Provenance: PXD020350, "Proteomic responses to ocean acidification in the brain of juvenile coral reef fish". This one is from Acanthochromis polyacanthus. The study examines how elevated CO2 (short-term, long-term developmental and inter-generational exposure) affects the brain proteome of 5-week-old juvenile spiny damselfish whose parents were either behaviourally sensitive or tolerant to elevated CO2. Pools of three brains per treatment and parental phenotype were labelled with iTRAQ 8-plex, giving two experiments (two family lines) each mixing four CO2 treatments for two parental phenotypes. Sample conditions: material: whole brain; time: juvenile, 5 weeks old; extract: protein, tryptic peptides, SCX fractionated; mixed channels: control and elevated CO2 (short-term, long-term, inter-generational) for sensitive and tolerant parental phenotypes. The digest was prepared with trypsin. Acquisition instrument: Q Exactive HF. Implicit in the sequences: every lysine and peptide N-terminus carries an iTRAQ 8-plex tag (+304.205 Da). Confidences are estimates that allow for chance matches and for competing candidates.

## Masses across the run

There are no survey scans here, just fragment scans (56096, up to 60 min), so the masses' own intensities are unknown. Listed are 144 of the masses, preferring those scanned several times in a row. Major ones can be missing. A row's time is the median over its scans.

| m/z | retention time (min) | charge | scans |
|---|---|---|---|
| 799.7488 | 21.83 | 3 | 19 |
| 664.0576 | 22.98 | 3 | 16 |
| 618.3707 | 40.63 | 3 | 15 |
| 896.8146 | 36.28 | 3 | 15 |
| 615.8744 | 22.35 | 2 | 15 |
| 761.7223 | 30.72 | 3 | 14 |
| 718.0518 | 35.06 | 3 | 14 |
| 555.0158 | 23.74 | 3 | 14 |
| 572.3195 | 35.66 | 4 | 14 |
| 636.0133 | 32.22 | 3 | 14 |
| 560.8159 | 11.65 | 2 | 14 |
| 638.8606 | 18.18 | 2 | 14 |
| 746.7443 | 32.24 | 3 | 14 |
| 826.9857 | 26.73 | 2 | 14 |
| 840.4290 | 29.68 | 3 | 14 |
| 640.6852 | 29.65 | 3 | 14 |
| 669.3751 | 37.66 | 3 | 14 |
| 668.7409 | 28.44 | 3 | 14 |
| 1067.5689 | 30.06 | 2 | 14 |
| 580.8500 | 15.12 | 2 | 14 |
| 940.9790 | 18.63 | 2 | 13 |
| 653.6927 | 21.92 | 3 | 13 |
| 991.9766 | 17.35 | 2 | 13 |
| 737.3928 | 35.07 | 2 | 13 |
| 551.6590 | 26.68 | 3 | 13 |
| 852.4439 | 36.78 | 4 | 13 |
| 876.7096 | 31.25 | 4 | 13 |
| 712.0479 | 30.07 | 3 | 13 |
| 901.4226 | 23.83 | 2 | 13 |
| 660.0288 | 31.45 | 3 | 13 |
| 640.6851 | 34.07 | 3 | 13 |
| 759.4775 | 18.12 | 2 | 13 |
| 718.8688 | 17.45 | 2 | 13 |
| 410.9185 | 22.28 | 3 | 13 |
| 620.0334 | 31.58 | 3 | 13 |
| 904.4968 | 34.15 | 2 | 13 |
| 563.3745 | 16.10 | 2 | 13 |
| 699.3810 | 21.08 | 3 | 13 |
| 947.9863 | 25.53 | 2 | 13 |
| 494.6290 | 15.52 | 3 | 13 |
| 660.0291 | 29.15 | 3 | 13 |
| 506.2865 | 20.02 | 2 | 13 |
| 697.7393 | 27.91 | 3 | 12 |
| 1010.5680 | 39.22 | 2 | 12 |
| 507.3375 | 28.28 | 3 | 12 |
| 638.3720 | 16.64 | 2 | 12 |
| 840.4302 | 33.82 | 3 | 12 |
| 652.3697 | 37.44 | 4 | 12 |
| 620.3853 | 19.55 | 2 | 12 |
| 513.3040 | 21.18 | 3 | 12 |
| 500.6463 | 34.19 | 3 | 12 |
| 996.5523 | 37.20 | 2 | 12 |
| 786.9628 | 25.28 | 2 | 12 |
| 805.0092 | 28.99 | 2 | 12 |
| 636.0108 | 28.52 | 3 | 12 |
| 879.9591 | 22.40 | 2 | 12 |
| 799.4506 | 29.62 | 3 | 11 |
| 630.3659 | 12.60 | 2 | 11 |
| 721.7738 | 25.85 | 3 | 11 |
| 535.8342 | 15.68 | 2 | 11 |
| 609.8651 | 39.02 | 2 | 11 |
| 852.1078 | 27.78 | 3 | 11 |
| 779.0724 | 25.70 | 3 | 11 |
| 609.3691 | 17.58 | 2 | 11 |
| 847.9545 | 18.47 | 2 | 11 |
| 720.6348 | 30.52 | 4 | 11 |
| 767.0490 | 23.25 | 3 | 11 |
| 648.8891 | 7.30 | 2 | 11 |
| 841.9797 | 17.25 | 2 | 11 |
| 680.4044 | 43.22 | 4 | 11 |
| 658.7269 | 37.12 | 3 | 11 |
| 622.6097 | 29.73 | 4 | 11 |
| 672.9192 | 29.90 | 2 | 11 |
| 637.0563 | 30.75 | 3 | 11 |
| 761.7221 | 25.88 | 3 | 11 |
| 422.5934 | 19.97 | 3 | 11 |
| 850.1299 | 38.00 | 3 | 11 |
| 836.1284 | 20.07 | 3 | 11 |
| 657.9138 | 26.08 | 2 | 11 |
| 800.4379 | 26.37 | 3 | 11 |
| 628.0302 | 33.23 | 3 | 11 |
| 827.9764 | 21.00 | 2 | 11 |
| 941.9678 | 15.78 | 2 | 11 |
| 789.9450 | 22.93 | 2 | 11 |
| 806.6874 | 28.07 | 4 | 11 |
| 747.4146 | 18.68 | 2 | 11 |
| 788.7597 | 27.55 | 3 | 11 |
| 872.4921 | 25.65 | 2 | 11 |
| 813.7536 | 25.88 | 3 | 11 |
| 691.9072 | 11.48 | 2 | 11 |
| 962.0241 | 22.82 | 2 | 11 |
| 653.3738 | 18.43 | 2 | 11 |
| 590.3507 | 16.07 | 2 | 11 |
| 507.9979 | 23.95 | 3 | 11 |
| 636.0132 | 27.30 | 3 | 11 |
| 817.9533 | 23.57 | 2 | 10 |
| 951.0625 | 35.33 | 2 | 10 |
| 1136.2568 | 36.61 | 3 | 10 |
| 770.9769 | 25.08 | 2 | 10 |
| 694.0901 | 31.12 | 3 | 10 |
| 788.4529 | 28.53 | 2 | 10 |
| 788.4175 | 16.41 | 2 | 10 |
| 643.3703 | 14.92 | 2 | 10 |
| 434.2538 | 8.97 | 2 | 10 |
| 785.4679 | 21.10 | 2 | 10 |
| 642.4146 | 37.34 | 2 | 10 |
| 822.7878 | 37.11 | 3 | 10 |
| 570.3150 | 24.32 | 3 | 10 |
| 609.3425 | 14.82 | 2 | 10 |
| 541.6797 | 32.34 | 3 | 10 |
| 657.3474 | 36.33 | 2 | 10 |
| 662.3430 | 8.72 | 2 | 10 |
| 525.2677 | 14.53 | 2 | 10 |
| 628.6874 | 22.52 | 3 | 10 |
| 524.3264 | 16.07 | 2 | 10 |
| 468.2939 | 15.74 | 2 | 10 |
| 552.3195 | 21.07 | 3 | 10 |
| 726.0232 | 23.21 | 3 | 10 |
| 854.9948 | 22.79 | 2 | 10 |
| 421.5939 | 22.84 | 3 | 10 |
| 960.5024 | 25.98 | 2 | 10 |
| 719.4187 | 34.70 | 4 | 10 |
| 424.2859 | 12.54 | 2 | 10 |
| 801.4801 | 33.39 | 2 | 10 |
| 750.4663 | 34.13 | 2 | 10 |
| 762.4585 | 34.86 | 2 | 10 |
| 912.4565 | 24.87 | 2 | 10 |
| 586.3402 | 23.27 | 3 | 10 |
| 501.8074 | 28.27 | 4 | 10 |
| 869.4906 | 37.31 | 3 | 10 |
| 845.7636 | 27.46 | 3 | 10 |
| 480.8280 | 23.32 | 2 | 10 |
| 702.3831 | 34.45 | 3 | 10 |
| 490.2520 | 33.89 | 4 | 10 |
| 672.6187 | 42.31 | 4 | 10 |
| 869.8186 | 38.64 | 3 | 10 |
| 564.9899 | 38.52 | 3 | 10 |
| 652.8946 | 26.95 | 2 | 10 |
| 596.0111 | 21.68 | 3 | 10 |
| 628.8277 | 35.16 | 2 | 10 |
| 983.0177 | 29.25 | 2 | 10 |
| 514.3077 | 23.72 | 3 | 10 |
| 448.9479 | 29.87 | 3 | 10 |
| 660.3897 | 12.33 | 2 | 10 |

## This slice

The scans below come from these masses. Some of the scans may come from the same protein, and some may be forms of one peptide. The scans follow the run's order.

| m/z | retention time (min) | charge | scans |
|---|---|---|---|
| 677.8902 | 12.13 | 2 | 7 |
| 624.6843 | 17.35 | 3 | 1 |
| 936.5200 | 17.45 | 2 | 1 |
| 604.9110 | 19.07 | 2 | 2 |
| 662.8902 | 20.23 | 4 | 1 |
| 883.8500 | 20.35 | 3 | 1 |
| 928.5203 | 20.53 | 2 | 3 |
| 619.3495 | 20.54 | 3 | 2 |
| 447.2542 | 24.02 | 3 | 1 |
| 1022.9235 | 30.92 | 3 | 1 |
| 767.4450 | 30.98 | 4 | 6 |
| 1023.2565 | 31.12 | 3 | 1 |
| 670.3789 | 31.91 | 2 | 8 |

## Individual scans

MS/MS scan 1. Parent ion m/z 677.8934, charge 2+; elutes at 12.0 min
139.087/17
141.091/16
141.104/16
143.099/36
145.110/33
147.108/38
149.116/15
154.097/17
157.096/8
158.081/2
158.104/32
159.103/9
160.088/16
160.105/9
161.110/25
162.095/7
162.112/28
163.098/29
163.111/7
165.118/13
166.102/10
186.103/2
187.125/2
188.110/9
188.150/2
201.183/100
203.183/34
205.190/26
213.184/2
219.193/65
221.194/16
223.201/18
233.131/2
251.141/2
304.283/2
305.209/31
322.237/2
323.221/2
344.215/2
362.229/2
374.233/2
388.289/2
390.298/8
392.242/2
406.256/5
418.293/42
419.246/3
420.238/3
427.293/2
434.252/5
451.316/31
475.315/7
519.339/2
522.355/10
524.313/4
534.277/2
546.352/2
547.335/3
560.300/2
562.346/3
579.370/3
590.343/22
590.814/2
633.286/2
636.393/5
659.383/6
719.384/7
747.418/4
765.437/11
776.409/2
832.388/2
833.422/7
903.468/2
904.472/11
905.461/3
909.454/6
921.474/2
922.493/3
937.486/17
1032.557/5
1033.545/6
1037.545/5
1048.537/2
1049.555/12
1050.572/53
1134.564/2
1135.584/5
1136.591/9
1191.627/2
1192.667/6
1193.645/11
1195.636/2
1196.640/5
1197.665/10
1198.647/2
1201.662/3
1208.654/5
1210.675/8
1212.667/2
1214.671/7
Matched peaks:
305.209 tag ion
390.298 a1+
418.293 b1+
451.316 y1+
475.315 b2+
522.355 y2+
562.346 a3+
590.343 b3+
636.393 y3+
719.384 b4+
747.418 y4-H2O+
765.437 y4+
833.422 b5+
904.472 b6+
937.486 y6+
Best match: IGDENAK
Estimated confidence: firm, 99%

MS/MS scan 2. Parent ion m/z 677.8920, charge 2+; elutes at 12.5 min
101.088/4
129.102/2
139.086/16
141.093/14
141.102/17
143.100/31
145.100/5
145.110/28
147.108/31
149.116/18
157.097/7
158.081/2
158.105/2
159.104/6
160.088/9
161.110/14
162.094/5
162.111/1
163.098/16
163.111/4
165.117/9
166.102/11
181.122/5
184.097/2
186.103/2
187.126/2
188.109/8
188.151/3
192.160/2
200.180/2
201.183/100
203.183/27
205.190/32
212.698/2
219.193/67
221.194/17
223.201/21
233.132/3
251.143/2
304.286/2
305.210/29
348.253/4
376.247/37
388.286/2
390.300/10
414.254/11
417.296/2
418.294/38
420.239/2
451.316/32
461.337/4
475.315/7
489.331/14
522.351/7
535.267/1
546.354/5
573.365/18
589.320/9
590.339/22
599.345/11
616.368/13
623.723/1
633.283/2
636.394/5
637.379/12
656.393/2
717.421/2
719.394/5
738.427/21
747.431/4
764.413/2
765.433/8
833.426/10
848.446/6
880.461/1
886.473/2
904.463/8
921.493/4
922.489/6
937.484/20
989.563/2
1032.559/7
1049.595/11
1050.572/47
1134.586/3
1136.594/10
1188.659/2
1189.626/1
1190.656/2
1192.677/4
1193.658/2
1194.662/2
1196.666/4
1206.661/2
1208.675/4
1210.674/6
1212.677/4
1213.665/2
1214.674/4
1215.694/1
Same precursor as scan 1. Recurring here: that scan's b3+, b5+, b6+, y1+, y2+, y3+, y4+ and y6+.
Matched peaks:
305.210 tag ion
390.300 a1+
418.294 b1+
451.316 y1+
475.315 b2+
522.351 y2+
590.339 b3+
636.394 y3+
747.431 y4-H2O+
765.433 y4+
833.426 b5+
880.461 y5+
904.463 b6+
937.484 y6+
Best match: IGDENAK
Estimated confidence: firm, 99%

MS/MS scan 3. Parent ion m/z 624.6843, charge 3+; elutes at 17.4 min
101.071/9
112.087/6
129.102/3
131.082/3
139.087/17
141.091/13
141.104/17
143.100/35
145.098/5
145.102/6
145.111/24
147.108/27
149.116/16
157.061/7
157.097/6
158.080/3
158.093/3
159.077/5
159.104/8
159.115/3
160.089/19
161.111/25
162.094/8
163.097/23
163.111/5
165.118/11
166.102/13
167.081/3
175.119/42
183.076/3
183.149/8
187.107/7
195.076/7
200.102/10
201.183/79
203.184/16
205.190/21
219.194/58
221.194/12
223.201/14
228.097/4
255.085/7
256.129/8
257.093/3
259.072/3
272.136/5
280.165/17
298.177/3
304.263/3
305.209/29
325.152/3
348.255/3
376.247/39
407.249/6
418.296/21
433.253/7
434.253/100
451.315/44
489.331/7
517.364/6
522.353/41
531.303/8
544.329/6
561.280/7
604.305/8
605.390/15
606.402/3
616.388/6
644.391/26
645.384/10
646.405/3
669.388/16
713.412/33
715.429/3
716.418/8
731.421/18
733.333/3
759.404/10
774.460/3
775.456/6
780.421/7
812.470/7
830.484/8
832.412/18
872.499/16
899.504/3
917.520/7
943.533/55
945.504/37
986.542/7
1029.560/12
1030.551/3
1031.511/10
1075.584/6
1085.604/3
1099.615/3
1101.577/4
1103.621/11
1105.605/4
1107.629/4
Matched peaks:
101.071 immonium Q
280.165 int PIS-H2O
298.177 int PIS
305.209 tag ion
434.253 b1+
451.315 y1+
522.353 y2+
531.303 b2+
605.390 y3-CH4SO+
616.388 a3+
644.391 b3+
669.388 y3+
713.412 b4-H2O+
731.421 b4+
780.421 y4-NH3+
812.470 b5-H2O+
830.484 b5+
899.504 b6-H2O+
917.520 b6+
986.542 b7-H2O+
1075.584 b8+
Best match: EPISVSSAQM(ox)AK
Estimated confidence: firm, 99%

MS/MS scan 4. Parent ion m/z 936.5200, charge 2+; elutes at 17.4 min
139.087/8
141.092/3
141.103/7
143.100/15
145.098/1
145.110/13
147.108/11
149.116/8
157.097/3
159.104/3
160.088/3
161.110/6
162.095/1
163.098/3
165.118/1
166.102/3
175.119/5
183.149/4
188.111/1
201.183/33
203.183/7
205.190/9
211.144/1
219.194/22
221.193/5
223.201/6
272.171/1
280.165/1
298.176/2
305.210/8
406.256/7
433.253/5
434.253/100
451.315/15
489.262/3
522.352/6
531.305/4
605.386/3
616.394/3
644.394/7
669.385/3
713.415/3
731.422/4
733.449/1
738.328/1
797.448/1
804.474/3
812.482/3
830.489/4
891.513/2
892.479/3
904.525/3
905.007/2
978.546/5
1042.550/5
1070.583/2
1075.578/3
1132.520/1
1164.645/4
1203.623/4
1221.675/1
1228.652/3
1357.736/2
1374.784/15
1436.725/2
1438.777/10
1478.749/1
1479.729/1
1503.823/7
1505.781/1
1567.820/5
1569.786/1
Same neutral mass as scan 3, at another charge and at about the same time. The peaks in common include scan 3's b2+, b3+, b4+, b5+, b8+, y1+, y2+ and y3+.
Matched peaks:
280.165 int PIS-H2O
298.176 int PIS
305.210 tag ion
406.256 a1+
434.253 b1+
451.315 y1+
522.352 y2+
531.305 b2+
605.386 y3-CH4SO+
616.394 a3+
644.394 b3+
669.385 y3+
713.415 b4-H2O+
731.422 b4+
733.449 y4-CH4SO+
797.448 y4+
812.482 b5-H2O+
830.489 b5+
891.513 y6-CH4SO+
978.546 y7-CH4SO+
1042.550 y7+
1075.578 b8+
1164.645 y9-CH4SO+
1228.652 y9+
1374.784 y11-CH4SO+
1438.777 y11+
Best match: EPISVSSAQM(ox)AK
Estimated confidence: firm, 99%

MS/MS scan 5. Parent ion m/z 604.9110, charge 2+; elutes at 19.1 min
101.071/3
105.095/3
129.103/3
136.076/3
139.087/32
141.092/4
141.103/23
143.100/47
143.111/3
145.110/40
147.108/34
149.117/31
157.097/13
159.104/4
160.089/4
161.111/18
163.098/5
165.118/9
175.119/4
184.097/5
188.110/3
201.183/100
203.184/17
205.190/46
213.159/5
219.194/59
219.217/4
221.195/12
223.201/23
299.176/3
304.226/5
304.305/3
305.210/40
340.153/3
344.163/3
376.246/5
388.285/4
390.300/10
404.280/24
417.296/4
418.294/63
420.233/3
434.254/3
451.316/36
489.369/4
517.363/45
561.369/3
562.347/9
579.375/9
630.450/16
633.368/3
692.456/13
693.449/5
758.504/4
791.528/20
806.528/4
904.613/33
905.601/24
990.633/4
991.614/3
Matched peaks: none made
Best match: unassigned

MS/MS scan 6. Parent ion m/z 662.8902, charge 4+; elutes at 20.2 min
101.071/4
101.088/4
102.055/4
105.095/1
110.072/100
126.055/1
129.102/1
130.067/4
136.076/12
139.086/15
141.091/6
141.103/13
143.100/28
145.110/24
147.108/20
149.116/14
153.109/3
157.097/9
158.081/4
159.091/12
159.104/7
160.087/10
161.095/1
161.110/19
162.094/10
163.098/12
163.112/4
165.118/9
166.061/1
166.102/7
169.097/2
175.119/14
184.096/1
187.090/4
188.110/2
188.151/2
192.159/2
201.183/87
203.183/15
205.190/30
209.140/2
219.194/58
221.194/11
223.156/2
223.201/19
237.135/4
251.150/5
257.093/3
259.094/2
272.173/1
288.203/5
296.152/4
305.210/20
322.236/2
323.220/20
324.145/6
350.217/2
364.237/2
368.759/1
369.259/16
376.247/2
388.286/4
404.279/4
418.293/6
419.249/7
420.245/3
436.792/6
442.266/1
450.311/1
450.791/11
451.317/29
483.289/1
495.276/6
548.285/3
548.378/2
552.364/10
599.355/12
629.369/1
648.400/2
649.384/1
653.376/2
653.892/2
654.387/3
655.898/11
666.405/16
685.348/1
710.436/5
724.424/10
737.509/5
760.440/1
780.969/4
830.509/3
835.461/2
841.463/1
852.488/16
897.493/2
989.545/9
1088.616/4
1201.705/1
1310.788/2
Matched peaks:
102.055 immonium E
110.072 immonium H
136.076 immonium Y
159.091 immonium W
305.210 tag ion
350.217 int HLV
369.259 b1++
450.791 b2++
451.317 y1+
483.289 b7+++
495.276 y5++
552.364 y2+
599.355 b5++
648.400 y3-H2O+
649.384 y3-NH3+
655.898 b6++
666.405 y3+
724.424 b7++
737.509 b1+
780.969 b8++
830.509 b9++
835.461 y4-NH3+
852.488 y4+
989.545 y5+
1088.616 y6+
1201.705 y7+
1310.788 b6+
Best match: KYPAELHLVHWNTK
Estimated confidence: firm, 99%

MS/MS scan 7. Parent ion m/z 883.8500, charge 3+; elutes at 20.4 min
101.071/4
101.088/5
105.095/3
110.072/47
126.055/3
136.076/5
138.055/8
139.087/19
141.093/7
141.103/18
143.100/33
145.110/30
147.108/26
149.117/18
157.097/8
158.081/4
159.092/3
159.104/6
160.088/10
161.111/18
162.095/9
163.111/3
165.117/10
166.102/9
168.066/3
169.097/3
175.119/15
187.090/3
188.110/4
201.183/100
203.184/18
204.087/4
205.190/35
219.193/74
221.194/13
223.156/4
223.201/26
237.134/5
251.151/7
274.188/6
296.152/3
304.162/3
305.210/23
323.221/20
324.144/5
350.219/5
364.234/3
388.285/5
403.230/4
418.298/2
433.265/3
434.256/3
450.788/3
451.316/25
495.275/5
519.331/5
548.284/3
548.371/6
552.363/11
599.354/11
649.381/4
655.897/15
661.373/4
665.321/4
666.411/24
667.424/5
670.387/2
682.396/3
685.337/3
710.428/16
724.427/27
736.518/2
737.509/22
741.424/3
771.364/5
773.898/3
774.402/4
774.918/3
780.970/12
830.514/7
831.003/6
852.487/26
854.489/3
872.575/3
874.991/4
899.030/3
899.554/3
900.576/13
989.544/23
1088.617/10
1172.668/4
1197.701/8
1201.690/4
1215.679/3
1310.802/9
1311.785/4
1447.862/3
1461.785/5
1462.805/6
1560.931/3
Matched peaks:
110.072 immonium H
136.076 immonium Y
159.092 immonium W
305.210 tag ion
350.219 int HLV
364.234 int LHL
450.788 b2++
451.316 y1+
495.275 y5++
548.284 int PAELH
552.363 y2+
599.354 b5++
649.381 y3-NH3+
655.897 b6++
661.373 y8-NH3++
666.411 y3+
724.427 b7++
737.509 b1+
780.970 b8++
830.514 b9++
852.487 y4+
872.575 a2+
874.991 y12++
899.030 b10++
900.576 b2+
989.544 y5+
1088.617 y6+
1197.701 b5+
1201.690 y7+
1310.802 b6+
1447.862 b7+
1560.931 b8+
Best match: KYPAELHLVHWNTK picked at isotope +1
Estimated confidence: firm, 99%

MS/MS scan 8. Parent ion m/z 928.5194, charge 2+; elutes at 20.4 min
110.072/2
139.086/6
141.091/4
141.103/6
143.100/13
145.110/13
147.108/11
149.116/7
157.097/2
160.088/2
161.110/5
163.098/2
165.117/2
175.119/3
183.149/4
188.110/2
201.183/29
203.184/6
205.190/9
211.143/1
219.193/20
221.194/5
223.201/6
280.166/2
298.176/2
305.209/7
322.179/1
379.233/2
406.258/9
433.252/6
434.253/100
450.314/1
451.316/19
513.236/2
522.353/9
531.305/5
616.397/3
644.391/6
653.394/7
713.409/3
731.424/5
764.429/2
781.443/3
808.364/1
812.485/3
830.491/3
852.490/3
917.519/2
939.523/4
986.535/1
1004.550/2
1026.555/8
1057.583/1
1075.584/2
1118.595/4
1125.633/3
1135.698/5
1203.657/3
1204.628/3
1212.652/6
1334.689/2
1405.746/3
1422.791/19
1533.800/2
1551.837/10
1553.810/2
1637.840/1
Compared with scan 4, this peptide measures about 16.00 Da lighter. Shared peaks include that scan's b1+, b2+, b3+, b4+, b5+, b8+, y1+ and y2+. Shifted by that mass: scan 4's y3+ to 653.394, y4+ to 781.443, y7+ to 1026.555, y9+ to 1212.652, y11+ to 1422.791.
Matched peaks:
183.149 int PI-CO
211.143 int PI
280.166 int PIS-H2O
298.176 int PIS
305.209 tag ion
406.258 a1+
434.253 b1+
451.316 y1+
522.353 y2+
531.305 b2+
616.397 a3+
644.391 b3+
653.394 y3+
713.409 b4-H2O+
731.424 b4+
764.429 y4-NH3+
781.443 y4+
812.485 b5-H2O+
830.491 b5+
852.490 y5+
917.519 b6+
939.523 y6+
986.535 b7-H2O+
1004.550 b7+
1026.555 y7+
1057.583 b8-H2O+
1075.584 b8+
1125.633 y8+
1203.657 b9+
1212.652 y9+
1334.689 b10+
1405.746 b11+
1422.791 y11+
Best match: EPISVSSAQMAK
Estimated confidence: firm, 99%

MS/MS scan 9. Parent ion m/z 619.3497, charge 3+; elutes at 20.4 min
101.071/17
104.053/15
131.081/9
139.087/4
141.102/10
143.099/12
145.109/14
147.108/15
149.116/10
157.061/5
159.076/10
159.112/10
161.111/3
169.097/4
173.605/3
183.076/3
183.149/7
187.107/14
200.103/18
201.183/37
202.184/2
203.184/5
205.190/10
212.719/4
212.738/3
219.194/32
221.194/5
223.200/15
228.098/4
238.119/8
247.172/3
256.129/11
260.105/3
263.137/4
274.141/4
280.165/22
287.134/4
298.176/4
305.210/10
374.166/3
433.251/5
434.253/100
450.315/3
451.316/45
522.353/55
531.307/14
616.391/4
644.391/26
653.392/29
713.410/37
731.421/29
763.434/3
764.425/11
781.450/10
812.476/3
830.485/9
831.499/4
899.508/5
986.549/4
The same neutral mass as scan 8, at another charge and at about the same time. Shared peaks include scan 8's b2+, b3+, b4+, b5+, y1+, y2+, y3+ and y4+.
Matched peaks:
101.071 immonium Q
104.053 immonium M
131.081 int SA-CO
159.076 int SA
159.112 int SV-CO
169.097 int SV-H2O
187.107 int SV
200.103 int AQ
256.129 int SVS-H2O
260.105 int QM
274.141 int SVS
280.165 int PIS-H2O
287.134 int SAQ
298.176 int PIS
305.210 tag ion
374.166 int SSAQ
434.253 b1+
451.316 y1+
522.353 y2+
531.307 b2+
616.391 a3+
644.391 b3+
653.392 y3+
713.410 b4-H2O+
731.421 b4+
764.425 y4-NH3+
781.450 y4+
812.476 b5-H2O+
830.485 b5+
899.508 b6-H2O+
986.549 b7-H2O+
Best match: EPISVSSAQMAK
Estimated confidence: firm, 99%

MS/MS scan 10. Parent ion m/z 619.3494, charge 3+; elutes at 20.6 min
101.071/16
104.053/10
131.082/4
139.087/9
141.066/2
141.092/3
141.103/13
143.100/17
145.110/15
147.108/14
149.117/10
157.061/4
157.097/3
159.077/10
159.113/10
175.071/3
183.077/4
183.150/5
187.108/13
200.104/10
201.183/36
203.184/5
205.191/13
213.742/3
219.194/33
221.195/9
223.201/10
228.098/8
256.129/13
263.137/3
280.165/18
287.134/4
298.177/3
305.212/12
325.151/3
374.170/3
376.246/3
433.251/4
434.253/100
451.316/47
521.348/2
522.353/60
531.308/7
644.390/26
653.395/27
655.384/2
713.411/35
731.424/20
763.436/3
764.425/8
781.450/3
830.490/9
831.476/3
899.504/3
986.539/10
Same precursor as scan 9 and at about the same time. The peaks in common include that scan's b2+, b3+, b4+, b5+, y1+, y2+, y3+ and y4+.
Matched peaks:
101.071 immonium Q
104.053 immonium M
131.082 int SA-CO
141.066 int SA-H2O
157.061 int SS-H2O
159.077 int SA
159.113 int SV-CO
175.071 int SS
187.108 int SV
200.104 int AQ
280.165 int PIS-H2O
287.134 int SAQ
298.177 int PIS
305.212 tag ion
434.253 b1+
451.316 y1+
522.353 y2+
531.308 b2+
644.390 b3+
653.395 y3+
713.411 b4-H2O+
731.424 b4+
763.436 y4-H2O+
764.425 y4-NH3+
781.450 y4+
830.490 b5+
899.504 b6-H2O+
986.539 b7-H2O+
Best match: EPISVSSAQMAK
Estimated confidence: firm, 99%

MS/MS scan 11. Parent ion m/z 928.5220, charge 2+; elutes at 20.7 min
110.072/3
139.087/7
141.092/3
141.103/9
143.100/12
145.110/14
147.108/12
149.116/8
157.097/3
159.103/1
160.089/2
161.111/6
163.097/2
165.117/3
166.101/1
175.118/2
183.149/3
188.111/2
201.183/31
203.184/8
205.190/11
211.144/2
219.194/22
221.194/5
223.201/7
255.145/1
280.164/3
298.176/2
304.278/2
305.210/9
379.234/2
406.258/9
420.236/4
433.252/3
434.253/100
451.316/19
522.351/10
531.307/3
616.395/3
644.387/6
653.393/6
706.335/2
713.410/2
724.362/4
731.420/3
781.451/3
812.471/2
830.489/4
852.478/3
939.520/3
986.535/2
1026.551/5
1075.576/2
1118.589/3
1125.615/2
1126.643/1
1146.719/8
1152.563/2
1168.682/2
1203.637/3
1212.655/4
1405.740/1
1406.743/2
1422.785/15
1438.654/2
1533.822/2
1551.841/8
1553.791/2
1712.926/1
Same neutral mass as scan 9, at another charge and at about the same time. Recurring here: that scan's b2+, b3+, b4+, b5+, y1+, y2+, y3+ and y4+.
Matched peaks:
183.149 int PI-CO
211.144 int PI
280.164 int PIS-H2O
298.176 int PIS
305.210 tag ion
406.258 a1+
434.253 b1+
451.316 y1+
522.351 y2+
531.307 b2+
616.395 a3+
644.387 b3+
653.393 y3+
713.410 b4-H2O+
731.420 b4+
781.451 y4+
812.471 b5-H2O+
830.489 b5+
852.478 y5+
939.520 y6+
986.535 b7-H2O+
1026.551 y7+
1075.576 b8+
1125.615 y8+
1203.637 b9+
1212.655 y9+
1422.785 y11+
Best match: EPISVSSAQMAK
Estimated confidence: firm, 99%

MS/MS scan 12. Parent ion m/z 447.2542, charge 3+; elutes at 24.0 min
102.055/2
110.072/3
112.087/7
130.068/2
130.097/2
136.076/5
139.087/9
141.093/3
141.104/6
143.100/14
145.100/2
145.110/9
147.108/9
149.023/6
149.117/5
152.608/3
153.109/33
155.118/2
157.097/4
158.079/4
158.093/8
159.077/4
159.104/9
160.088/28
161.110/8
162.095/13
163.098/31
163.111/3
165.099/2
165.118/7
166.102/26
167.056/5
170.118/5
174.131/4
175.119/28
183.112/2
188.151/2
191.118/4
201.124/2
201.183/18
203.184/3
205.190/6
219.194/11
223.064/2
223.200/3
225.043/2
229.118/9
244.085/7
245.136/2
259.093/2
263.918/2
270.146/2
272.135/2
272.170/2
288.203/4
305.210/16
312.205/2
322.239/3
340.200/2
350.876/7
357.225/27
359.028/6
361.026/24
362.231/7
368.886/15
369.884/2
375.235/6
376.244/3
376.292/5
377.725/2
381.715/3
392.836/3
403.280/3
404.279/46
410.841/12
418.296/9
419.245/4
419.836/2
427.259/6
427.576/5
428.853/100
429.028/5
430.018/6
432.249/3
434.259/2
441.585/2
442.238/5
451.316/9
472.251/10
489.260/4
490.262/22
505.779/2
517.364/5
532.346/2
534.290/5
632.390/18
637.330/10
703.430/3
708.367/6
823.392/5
Matched peaks:
112.087 immonium R-NH3
158.093 y1-NH3+
175.119 y1+
288.203 y2+
305.210 tag ion
357.225 y3-H2O+
375.235 y3+
404.279 b1+
472.251 y4-H2O+
490.262 y4+
517.364 b2+
632.390 b3+
637.330 y5+
703.430 b4+
708.367 y6+
823.392 y7+
Best match: VIDAFDSIR
Estimated confidence: firm, 99%

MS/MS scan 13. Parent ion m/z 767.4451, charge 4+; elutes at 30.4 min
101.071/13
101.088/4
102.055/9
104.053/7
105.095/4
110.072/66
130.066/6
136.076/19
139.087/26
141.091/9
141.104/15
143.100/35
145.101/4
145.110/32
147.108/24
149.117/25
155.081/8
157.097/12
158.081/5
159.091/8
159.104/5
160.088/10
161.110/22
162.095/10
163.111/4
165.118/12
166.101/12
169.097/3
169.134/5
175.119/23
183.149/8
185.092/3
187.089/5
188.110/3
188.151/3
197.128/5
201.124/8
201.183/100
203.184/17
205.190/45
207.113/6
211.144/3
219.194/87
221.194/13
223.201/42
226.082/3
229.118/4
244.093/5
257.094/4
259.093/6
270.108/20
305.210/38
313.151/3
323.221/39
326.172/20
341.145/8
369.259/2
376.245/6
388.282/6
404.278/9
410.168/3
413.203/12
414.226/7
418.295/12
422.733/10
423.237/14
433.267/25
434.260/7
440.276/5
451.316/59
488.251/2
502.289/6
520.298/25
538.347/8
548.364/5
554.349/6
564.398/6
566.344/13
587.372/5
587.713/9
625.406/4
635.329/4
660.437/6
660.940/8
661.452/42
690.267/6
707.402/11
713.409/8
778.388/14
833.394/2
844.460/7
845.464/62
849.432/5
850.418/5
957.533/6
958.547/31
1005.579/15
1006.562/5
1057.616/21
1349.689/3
Matched peaks:
101.071 immonium Q
244.093 int GDA
270.108 int PGD
305.210 tag ion
326.172 int PID
341.145 int PGDA
413.203 int SPID
433.267 b1+
451.316 y1+
502.289 b2-H2O+
520.298 b2+
564.398 y2+
660.940 y7++
661.452 y3+
713.409 b4-NH3+
845.464 b5+
958.547 b6+
1005.579 y14++
1057.616 b7+
Best match: QSPIDIVPGDASFDGGLKPLK
Estimated confidence: good, 90%

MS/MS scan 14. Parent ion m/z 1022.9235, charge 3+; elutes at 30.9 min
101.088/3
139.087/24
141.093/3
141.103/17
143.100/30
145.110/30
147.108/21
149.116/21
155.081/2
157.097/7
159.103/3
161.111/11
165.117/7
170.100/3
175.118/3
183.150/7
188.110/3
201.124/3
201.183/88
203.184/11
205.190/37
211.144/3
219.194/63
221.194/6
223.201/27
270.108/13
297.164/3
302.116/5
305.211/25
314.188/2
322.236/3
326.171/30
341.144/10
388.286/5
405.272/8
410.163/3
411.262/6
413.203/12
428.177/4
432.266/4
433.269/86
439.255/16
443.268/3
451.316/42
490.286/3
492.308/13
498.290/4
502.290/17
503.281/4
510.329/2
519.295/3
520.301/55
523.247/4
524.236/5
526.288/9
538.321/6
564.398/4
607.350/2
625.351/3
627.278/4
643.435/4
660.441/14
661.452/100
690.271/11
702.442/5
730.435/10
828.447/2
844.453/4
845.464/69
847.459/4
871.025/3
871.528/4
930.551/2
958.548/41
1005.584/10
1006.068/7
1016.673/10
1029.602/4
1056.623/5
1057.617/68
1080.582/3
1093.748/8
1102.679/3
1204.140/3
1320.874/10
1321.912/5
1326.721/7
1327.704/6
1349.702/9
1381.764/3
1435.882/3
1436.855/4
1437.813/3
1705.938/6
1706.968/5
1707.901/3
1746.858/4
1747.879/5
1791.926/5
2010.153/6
The same neutral mass as scan 13, in a different charge state and at about the same time. Recurring here: that scan's b2+, b5+, b6+, b7+, y1+, y2+, y3+ and y14++.
Matched peaks:
155.081 int PG
183.150 int PI-CO
211.144 int PI
270.108 int PGD
305.211 tag ion
326.171 int PID
341.144 int PGDA
405.272 a1+
413.203 int SPID
428.177 int PGDAS
433.269 b1+
439.255 int PIDI
451.316 y1+
492.308 a2+
502.290 b2-H2O+
503.281 b2-NH3+
520.301 b2+
538.321 int PIDIV
564.398 y2+
661.452 y3+
702.442 a4+
730.435 b4+
828.447 b5-NH3+
845.464 b5+
871.025 y11++
871.528 y11++ isotope
930.551 a6+
958.548 b6+
1005.584 y14++
1057.617 b7+
1093.748 y4+
1320.874 y7+
1326.721 b10+
1746.858 b14+
2010.153 y14+
Best match: QSPIDIVPGDASFDGGLKPLK
Estimated confidence: firm, 99%

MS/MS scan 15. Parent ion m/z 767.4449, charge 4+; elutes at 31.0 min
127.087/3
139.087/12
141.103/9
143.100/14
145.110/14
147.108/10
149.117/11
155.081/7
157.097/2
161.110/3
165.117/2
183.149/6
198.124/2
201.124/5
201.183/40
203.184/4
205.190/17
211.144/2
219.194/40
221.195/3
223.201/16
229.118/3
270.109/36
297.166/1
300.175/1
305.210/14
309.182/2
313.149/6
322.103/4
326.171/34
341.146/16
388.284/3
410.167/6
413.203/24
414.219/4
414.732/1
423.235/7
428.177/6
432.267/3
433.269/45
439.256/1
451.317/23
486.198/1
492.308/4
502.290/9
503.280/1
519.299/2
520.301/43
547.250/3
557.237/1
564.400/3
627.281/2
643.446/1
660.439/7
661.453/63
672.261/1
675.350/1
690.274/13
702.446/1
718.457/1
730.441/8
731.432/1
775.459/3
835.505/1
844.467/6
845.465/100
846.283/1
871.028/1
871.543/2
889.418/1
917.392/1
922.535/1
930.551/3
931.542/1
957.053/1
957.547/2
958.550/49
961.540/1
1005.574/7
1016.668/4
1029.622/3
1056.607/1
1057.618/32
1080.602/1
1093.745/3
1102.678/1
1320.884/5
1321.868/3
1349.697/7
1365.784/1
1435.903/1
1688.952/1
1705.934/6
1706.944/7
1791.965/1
The same precursor as scan 13. Shared peaks include scan 13's b2+, b5+, b6+, b7+, y1+, y2+, y3+ and y14++.
Matched peaks:
127.087 int PG-CO
155.081 int PG
183.149 int PI-CO
201.124 int ID-CO
211.144 int PI
229.118 int ID
270.109 int PGD
305.210 tag ion
326.171 int PID
341.146 int PGDA
413.203 int SPID
428.177 int PGDAS
433.269 b1+
439.256 int PIDI
451.317 y1+
492.308 a2+
502.290 b2-H2O+
503.280 b2-NH3+
520.301 b2+
564.400 y2+
643.446 y3-H2O+
661.453 y3+
702.446 a4+
718.457 y8++
730.441 b4+
835.505 y10++
845.465 b5+
871.028 y11++
930.551 a6+
957.053 y13++
958.550 b6+
1005.574 y14++
1029.622 a7+
1057.618 b7+
1093.745 y4+
1320.884 y7+
1435.903 y8+
Best match: QSPIDIVPGDASFDGGLKPLK
Estimated confidence: firm, 99%

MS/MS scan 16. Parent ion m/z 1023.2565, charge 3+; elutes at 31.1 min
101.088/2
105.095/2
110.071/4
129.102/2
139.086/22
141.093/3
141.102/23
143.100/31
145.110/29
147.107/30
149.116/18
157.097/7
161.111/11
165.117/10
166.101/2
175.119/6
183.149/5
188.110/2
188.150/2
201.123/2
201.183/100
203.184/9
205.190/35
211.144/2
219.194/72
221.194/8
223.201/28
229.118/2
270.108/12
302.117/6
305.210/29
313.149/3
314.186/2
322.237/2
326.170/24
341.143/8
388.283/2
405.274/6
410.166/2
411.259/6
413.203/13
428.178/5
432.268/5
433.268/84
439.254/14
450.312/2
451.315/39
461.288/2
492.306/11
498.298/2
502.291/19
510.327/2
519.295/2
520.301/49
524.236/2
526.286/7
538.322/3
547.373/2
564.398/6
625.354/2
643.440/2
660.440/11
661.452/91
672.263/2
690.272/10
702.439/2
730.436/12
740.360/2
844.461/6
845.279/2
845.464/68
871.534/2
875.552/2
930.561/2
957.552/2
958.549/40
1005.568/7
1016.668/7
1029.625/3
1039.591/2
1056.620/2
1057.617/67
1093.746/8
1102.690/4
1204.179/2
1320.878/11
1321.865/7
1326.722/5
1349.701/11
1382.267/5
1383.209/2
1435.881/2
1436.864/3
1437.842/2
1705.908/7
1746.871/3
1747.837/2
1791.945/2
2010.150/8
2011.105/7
Matched peaks:
183.149 int PI-CO
201.123 int ID-CO
211.144 int PI
229.118 int ID
270.108 int PGD
305.210 tag ion
326.170 int PID
341.143 int PGDA
405.274 a1+
413.203 int SPID
428.178 int PGDAS
433.268 b1+
439.254 int PIDI
451.315 y1+
492.306 a2+
502.291 b2-H2O+
520.301 b2+
538.322 int PIDIV
547.373 y4++
564.398 y2+
643.440 y3-H2O+
661.452 y3+
702.439 a4+
730.436 b4+
845.464 b5+
958.549 b6+
1005.568 y14++
1029.625 a7+
1039.591 b7-H2O+
1057.617 b7+
1093.746 y4+
1320.878 y7+
1326.722 b10+
1435.881 y8+
1746.871 b14+
2010.150 y14+
Best match: QSPIDIVPGDASFDGGLKPLK picked at isotope +1
Estimated confidence: firm, 99%

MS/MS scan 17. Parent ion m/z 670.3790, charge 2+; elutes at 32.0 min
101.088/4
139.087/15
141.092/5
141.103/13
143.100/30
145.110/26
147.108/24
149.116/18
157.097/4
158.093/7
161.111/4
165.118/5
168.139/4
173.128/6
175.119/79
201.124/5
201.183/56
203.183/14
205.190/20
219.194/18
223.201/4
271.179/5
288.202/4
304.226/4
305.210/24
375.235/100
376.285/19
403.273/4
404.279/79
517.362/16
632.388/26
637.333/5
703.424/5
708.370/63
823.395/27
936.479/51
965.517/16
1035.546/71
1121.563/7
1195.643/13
Same neutral mass as scan 12, at another charge, but 8 min later. Recurring here: that scan's b3+, b4+, y1+, y2+, y3+, y5+, y6+ and y7+.
Matched peaks:
158.093 y1-NH3+
173.128 int SI-CO
175.119 y1+
201.124 int SI
271.179 y2-NH3+
288.202 y2+
305.210 tag ion
375.235 y3+
376.285 a1+
404.279 b1+
517.362 b2+
632.388 b3+
637.333 y5+
703.424 b4+
708.370 y6+
823.395 y7+
936.479 y8+
965.517 b6+
Best match: VIDAFDSIR
Estimated confidence: firm, 99%

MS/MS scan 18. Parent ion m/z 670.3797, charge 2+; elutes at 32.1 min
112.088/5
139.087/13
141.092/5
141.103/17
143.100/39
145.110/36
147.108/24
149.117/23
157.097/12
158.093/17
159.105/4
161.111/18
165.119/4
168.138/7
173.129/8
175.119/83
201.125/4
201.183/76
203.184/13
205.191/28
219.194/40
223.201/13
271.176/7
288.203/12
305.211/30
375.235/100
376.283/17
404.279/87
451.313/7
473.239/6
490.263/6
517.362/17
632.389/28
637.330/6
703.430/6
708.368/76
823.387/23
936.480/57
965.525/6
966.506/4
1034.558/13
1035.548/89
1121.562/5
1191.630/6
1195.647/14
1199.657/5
The same precursor as scan 17 and at about the same time. The peaks in common include scan 17's b6+, y1+, y2+, y3+, y5+, y6+, y7+ and y8+.
Matched peaks:
112.088 immonium R-NH3
158.093 y1-NH3+
173.129 int SI-CO
175.119 y1+
201.125 int SI
271.176 y2-NH3+
288.203 y2+
305.211 tag ion
375.235 y3+
376.283 a1+
404.279 b1+
473.239 y4-NH3+
490.263 y4+
517.362 b2+
632.389 b3+
637.330 y5+
703.430 b4+
708.368 y6+
823.387 y7+
936.480 y8+
965.525 b6+
Best match: VIDAFDSIR
Estimated confidence: firm, 99%

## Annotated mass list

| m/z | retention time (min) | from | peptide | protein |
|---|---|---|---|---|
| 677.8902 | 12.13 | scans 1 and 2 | IGDENAK | Carbonic anhydrase (A0A3Q1FGY0) |
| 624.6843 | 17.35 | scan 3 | EPISVSSAQM(ox)AK | Carbonic anhydrase (A0A3Q1FGY0) |
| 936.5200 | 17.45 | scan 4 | EPISVSSAQM(ox)AK | Carbonic anhydrase (A0A3Q1FGY0) |
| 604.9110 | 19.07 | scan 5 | not assigned | - |
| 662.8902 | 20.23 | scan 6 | KYPAELHLVHWNTK | Carbonic anhydrase (A0A3Q1FGY0) |
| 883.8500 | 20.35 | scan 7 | KYPAELHLVHWNTK picked at isotope +1 | Carbonic anhydrase (A0A3Q1FGY0) |
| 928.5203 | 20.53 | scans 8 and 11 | EPISVSSAQMAK | Carbonic anhydrase (A0A3Q1FGY0) |
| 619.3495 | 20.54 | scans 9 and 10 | EPISVSSAQMAK | Carbonic anhydrase (A0A3Q1FGY0) |
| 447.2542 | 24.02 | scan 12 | VIDAFDSIR | Carbonic anhydrase (A0A3Q1FGY0) |
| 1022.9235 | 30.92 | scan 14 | QSPIDIVPGDASFDGGLKPLK | Carbonic anhydrase (A0A3Q1FGY0) |
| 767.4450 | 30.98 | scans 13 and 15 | QSPIDIVPGDASFDGGLKPLK | Carbonic anhydrase (A0A3Q1FGY0) |
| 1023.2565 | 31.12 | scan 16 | QSPIDIVPGDASFDGGLKPLK picked at isotope +1 | Carbonic anhydrase (A0A3Q1FGY0) |
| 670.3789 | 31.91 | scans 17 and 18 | VIDAFDSIR | Carbonic anhydrase (A0A3Q1FGY0) |

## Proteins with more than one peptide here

- Scans 1, 2, 3, 4, 6, 7, 8, 9, 10, 11, 12, 13, 14, 15, 16, 17 and 18: 5 peptides of Carbonic anhydrase (A0A3Q1FGY0). These scans cover residues 28-48, 113-126, 149-155, 159-167 and 213-224 of its 260 residues.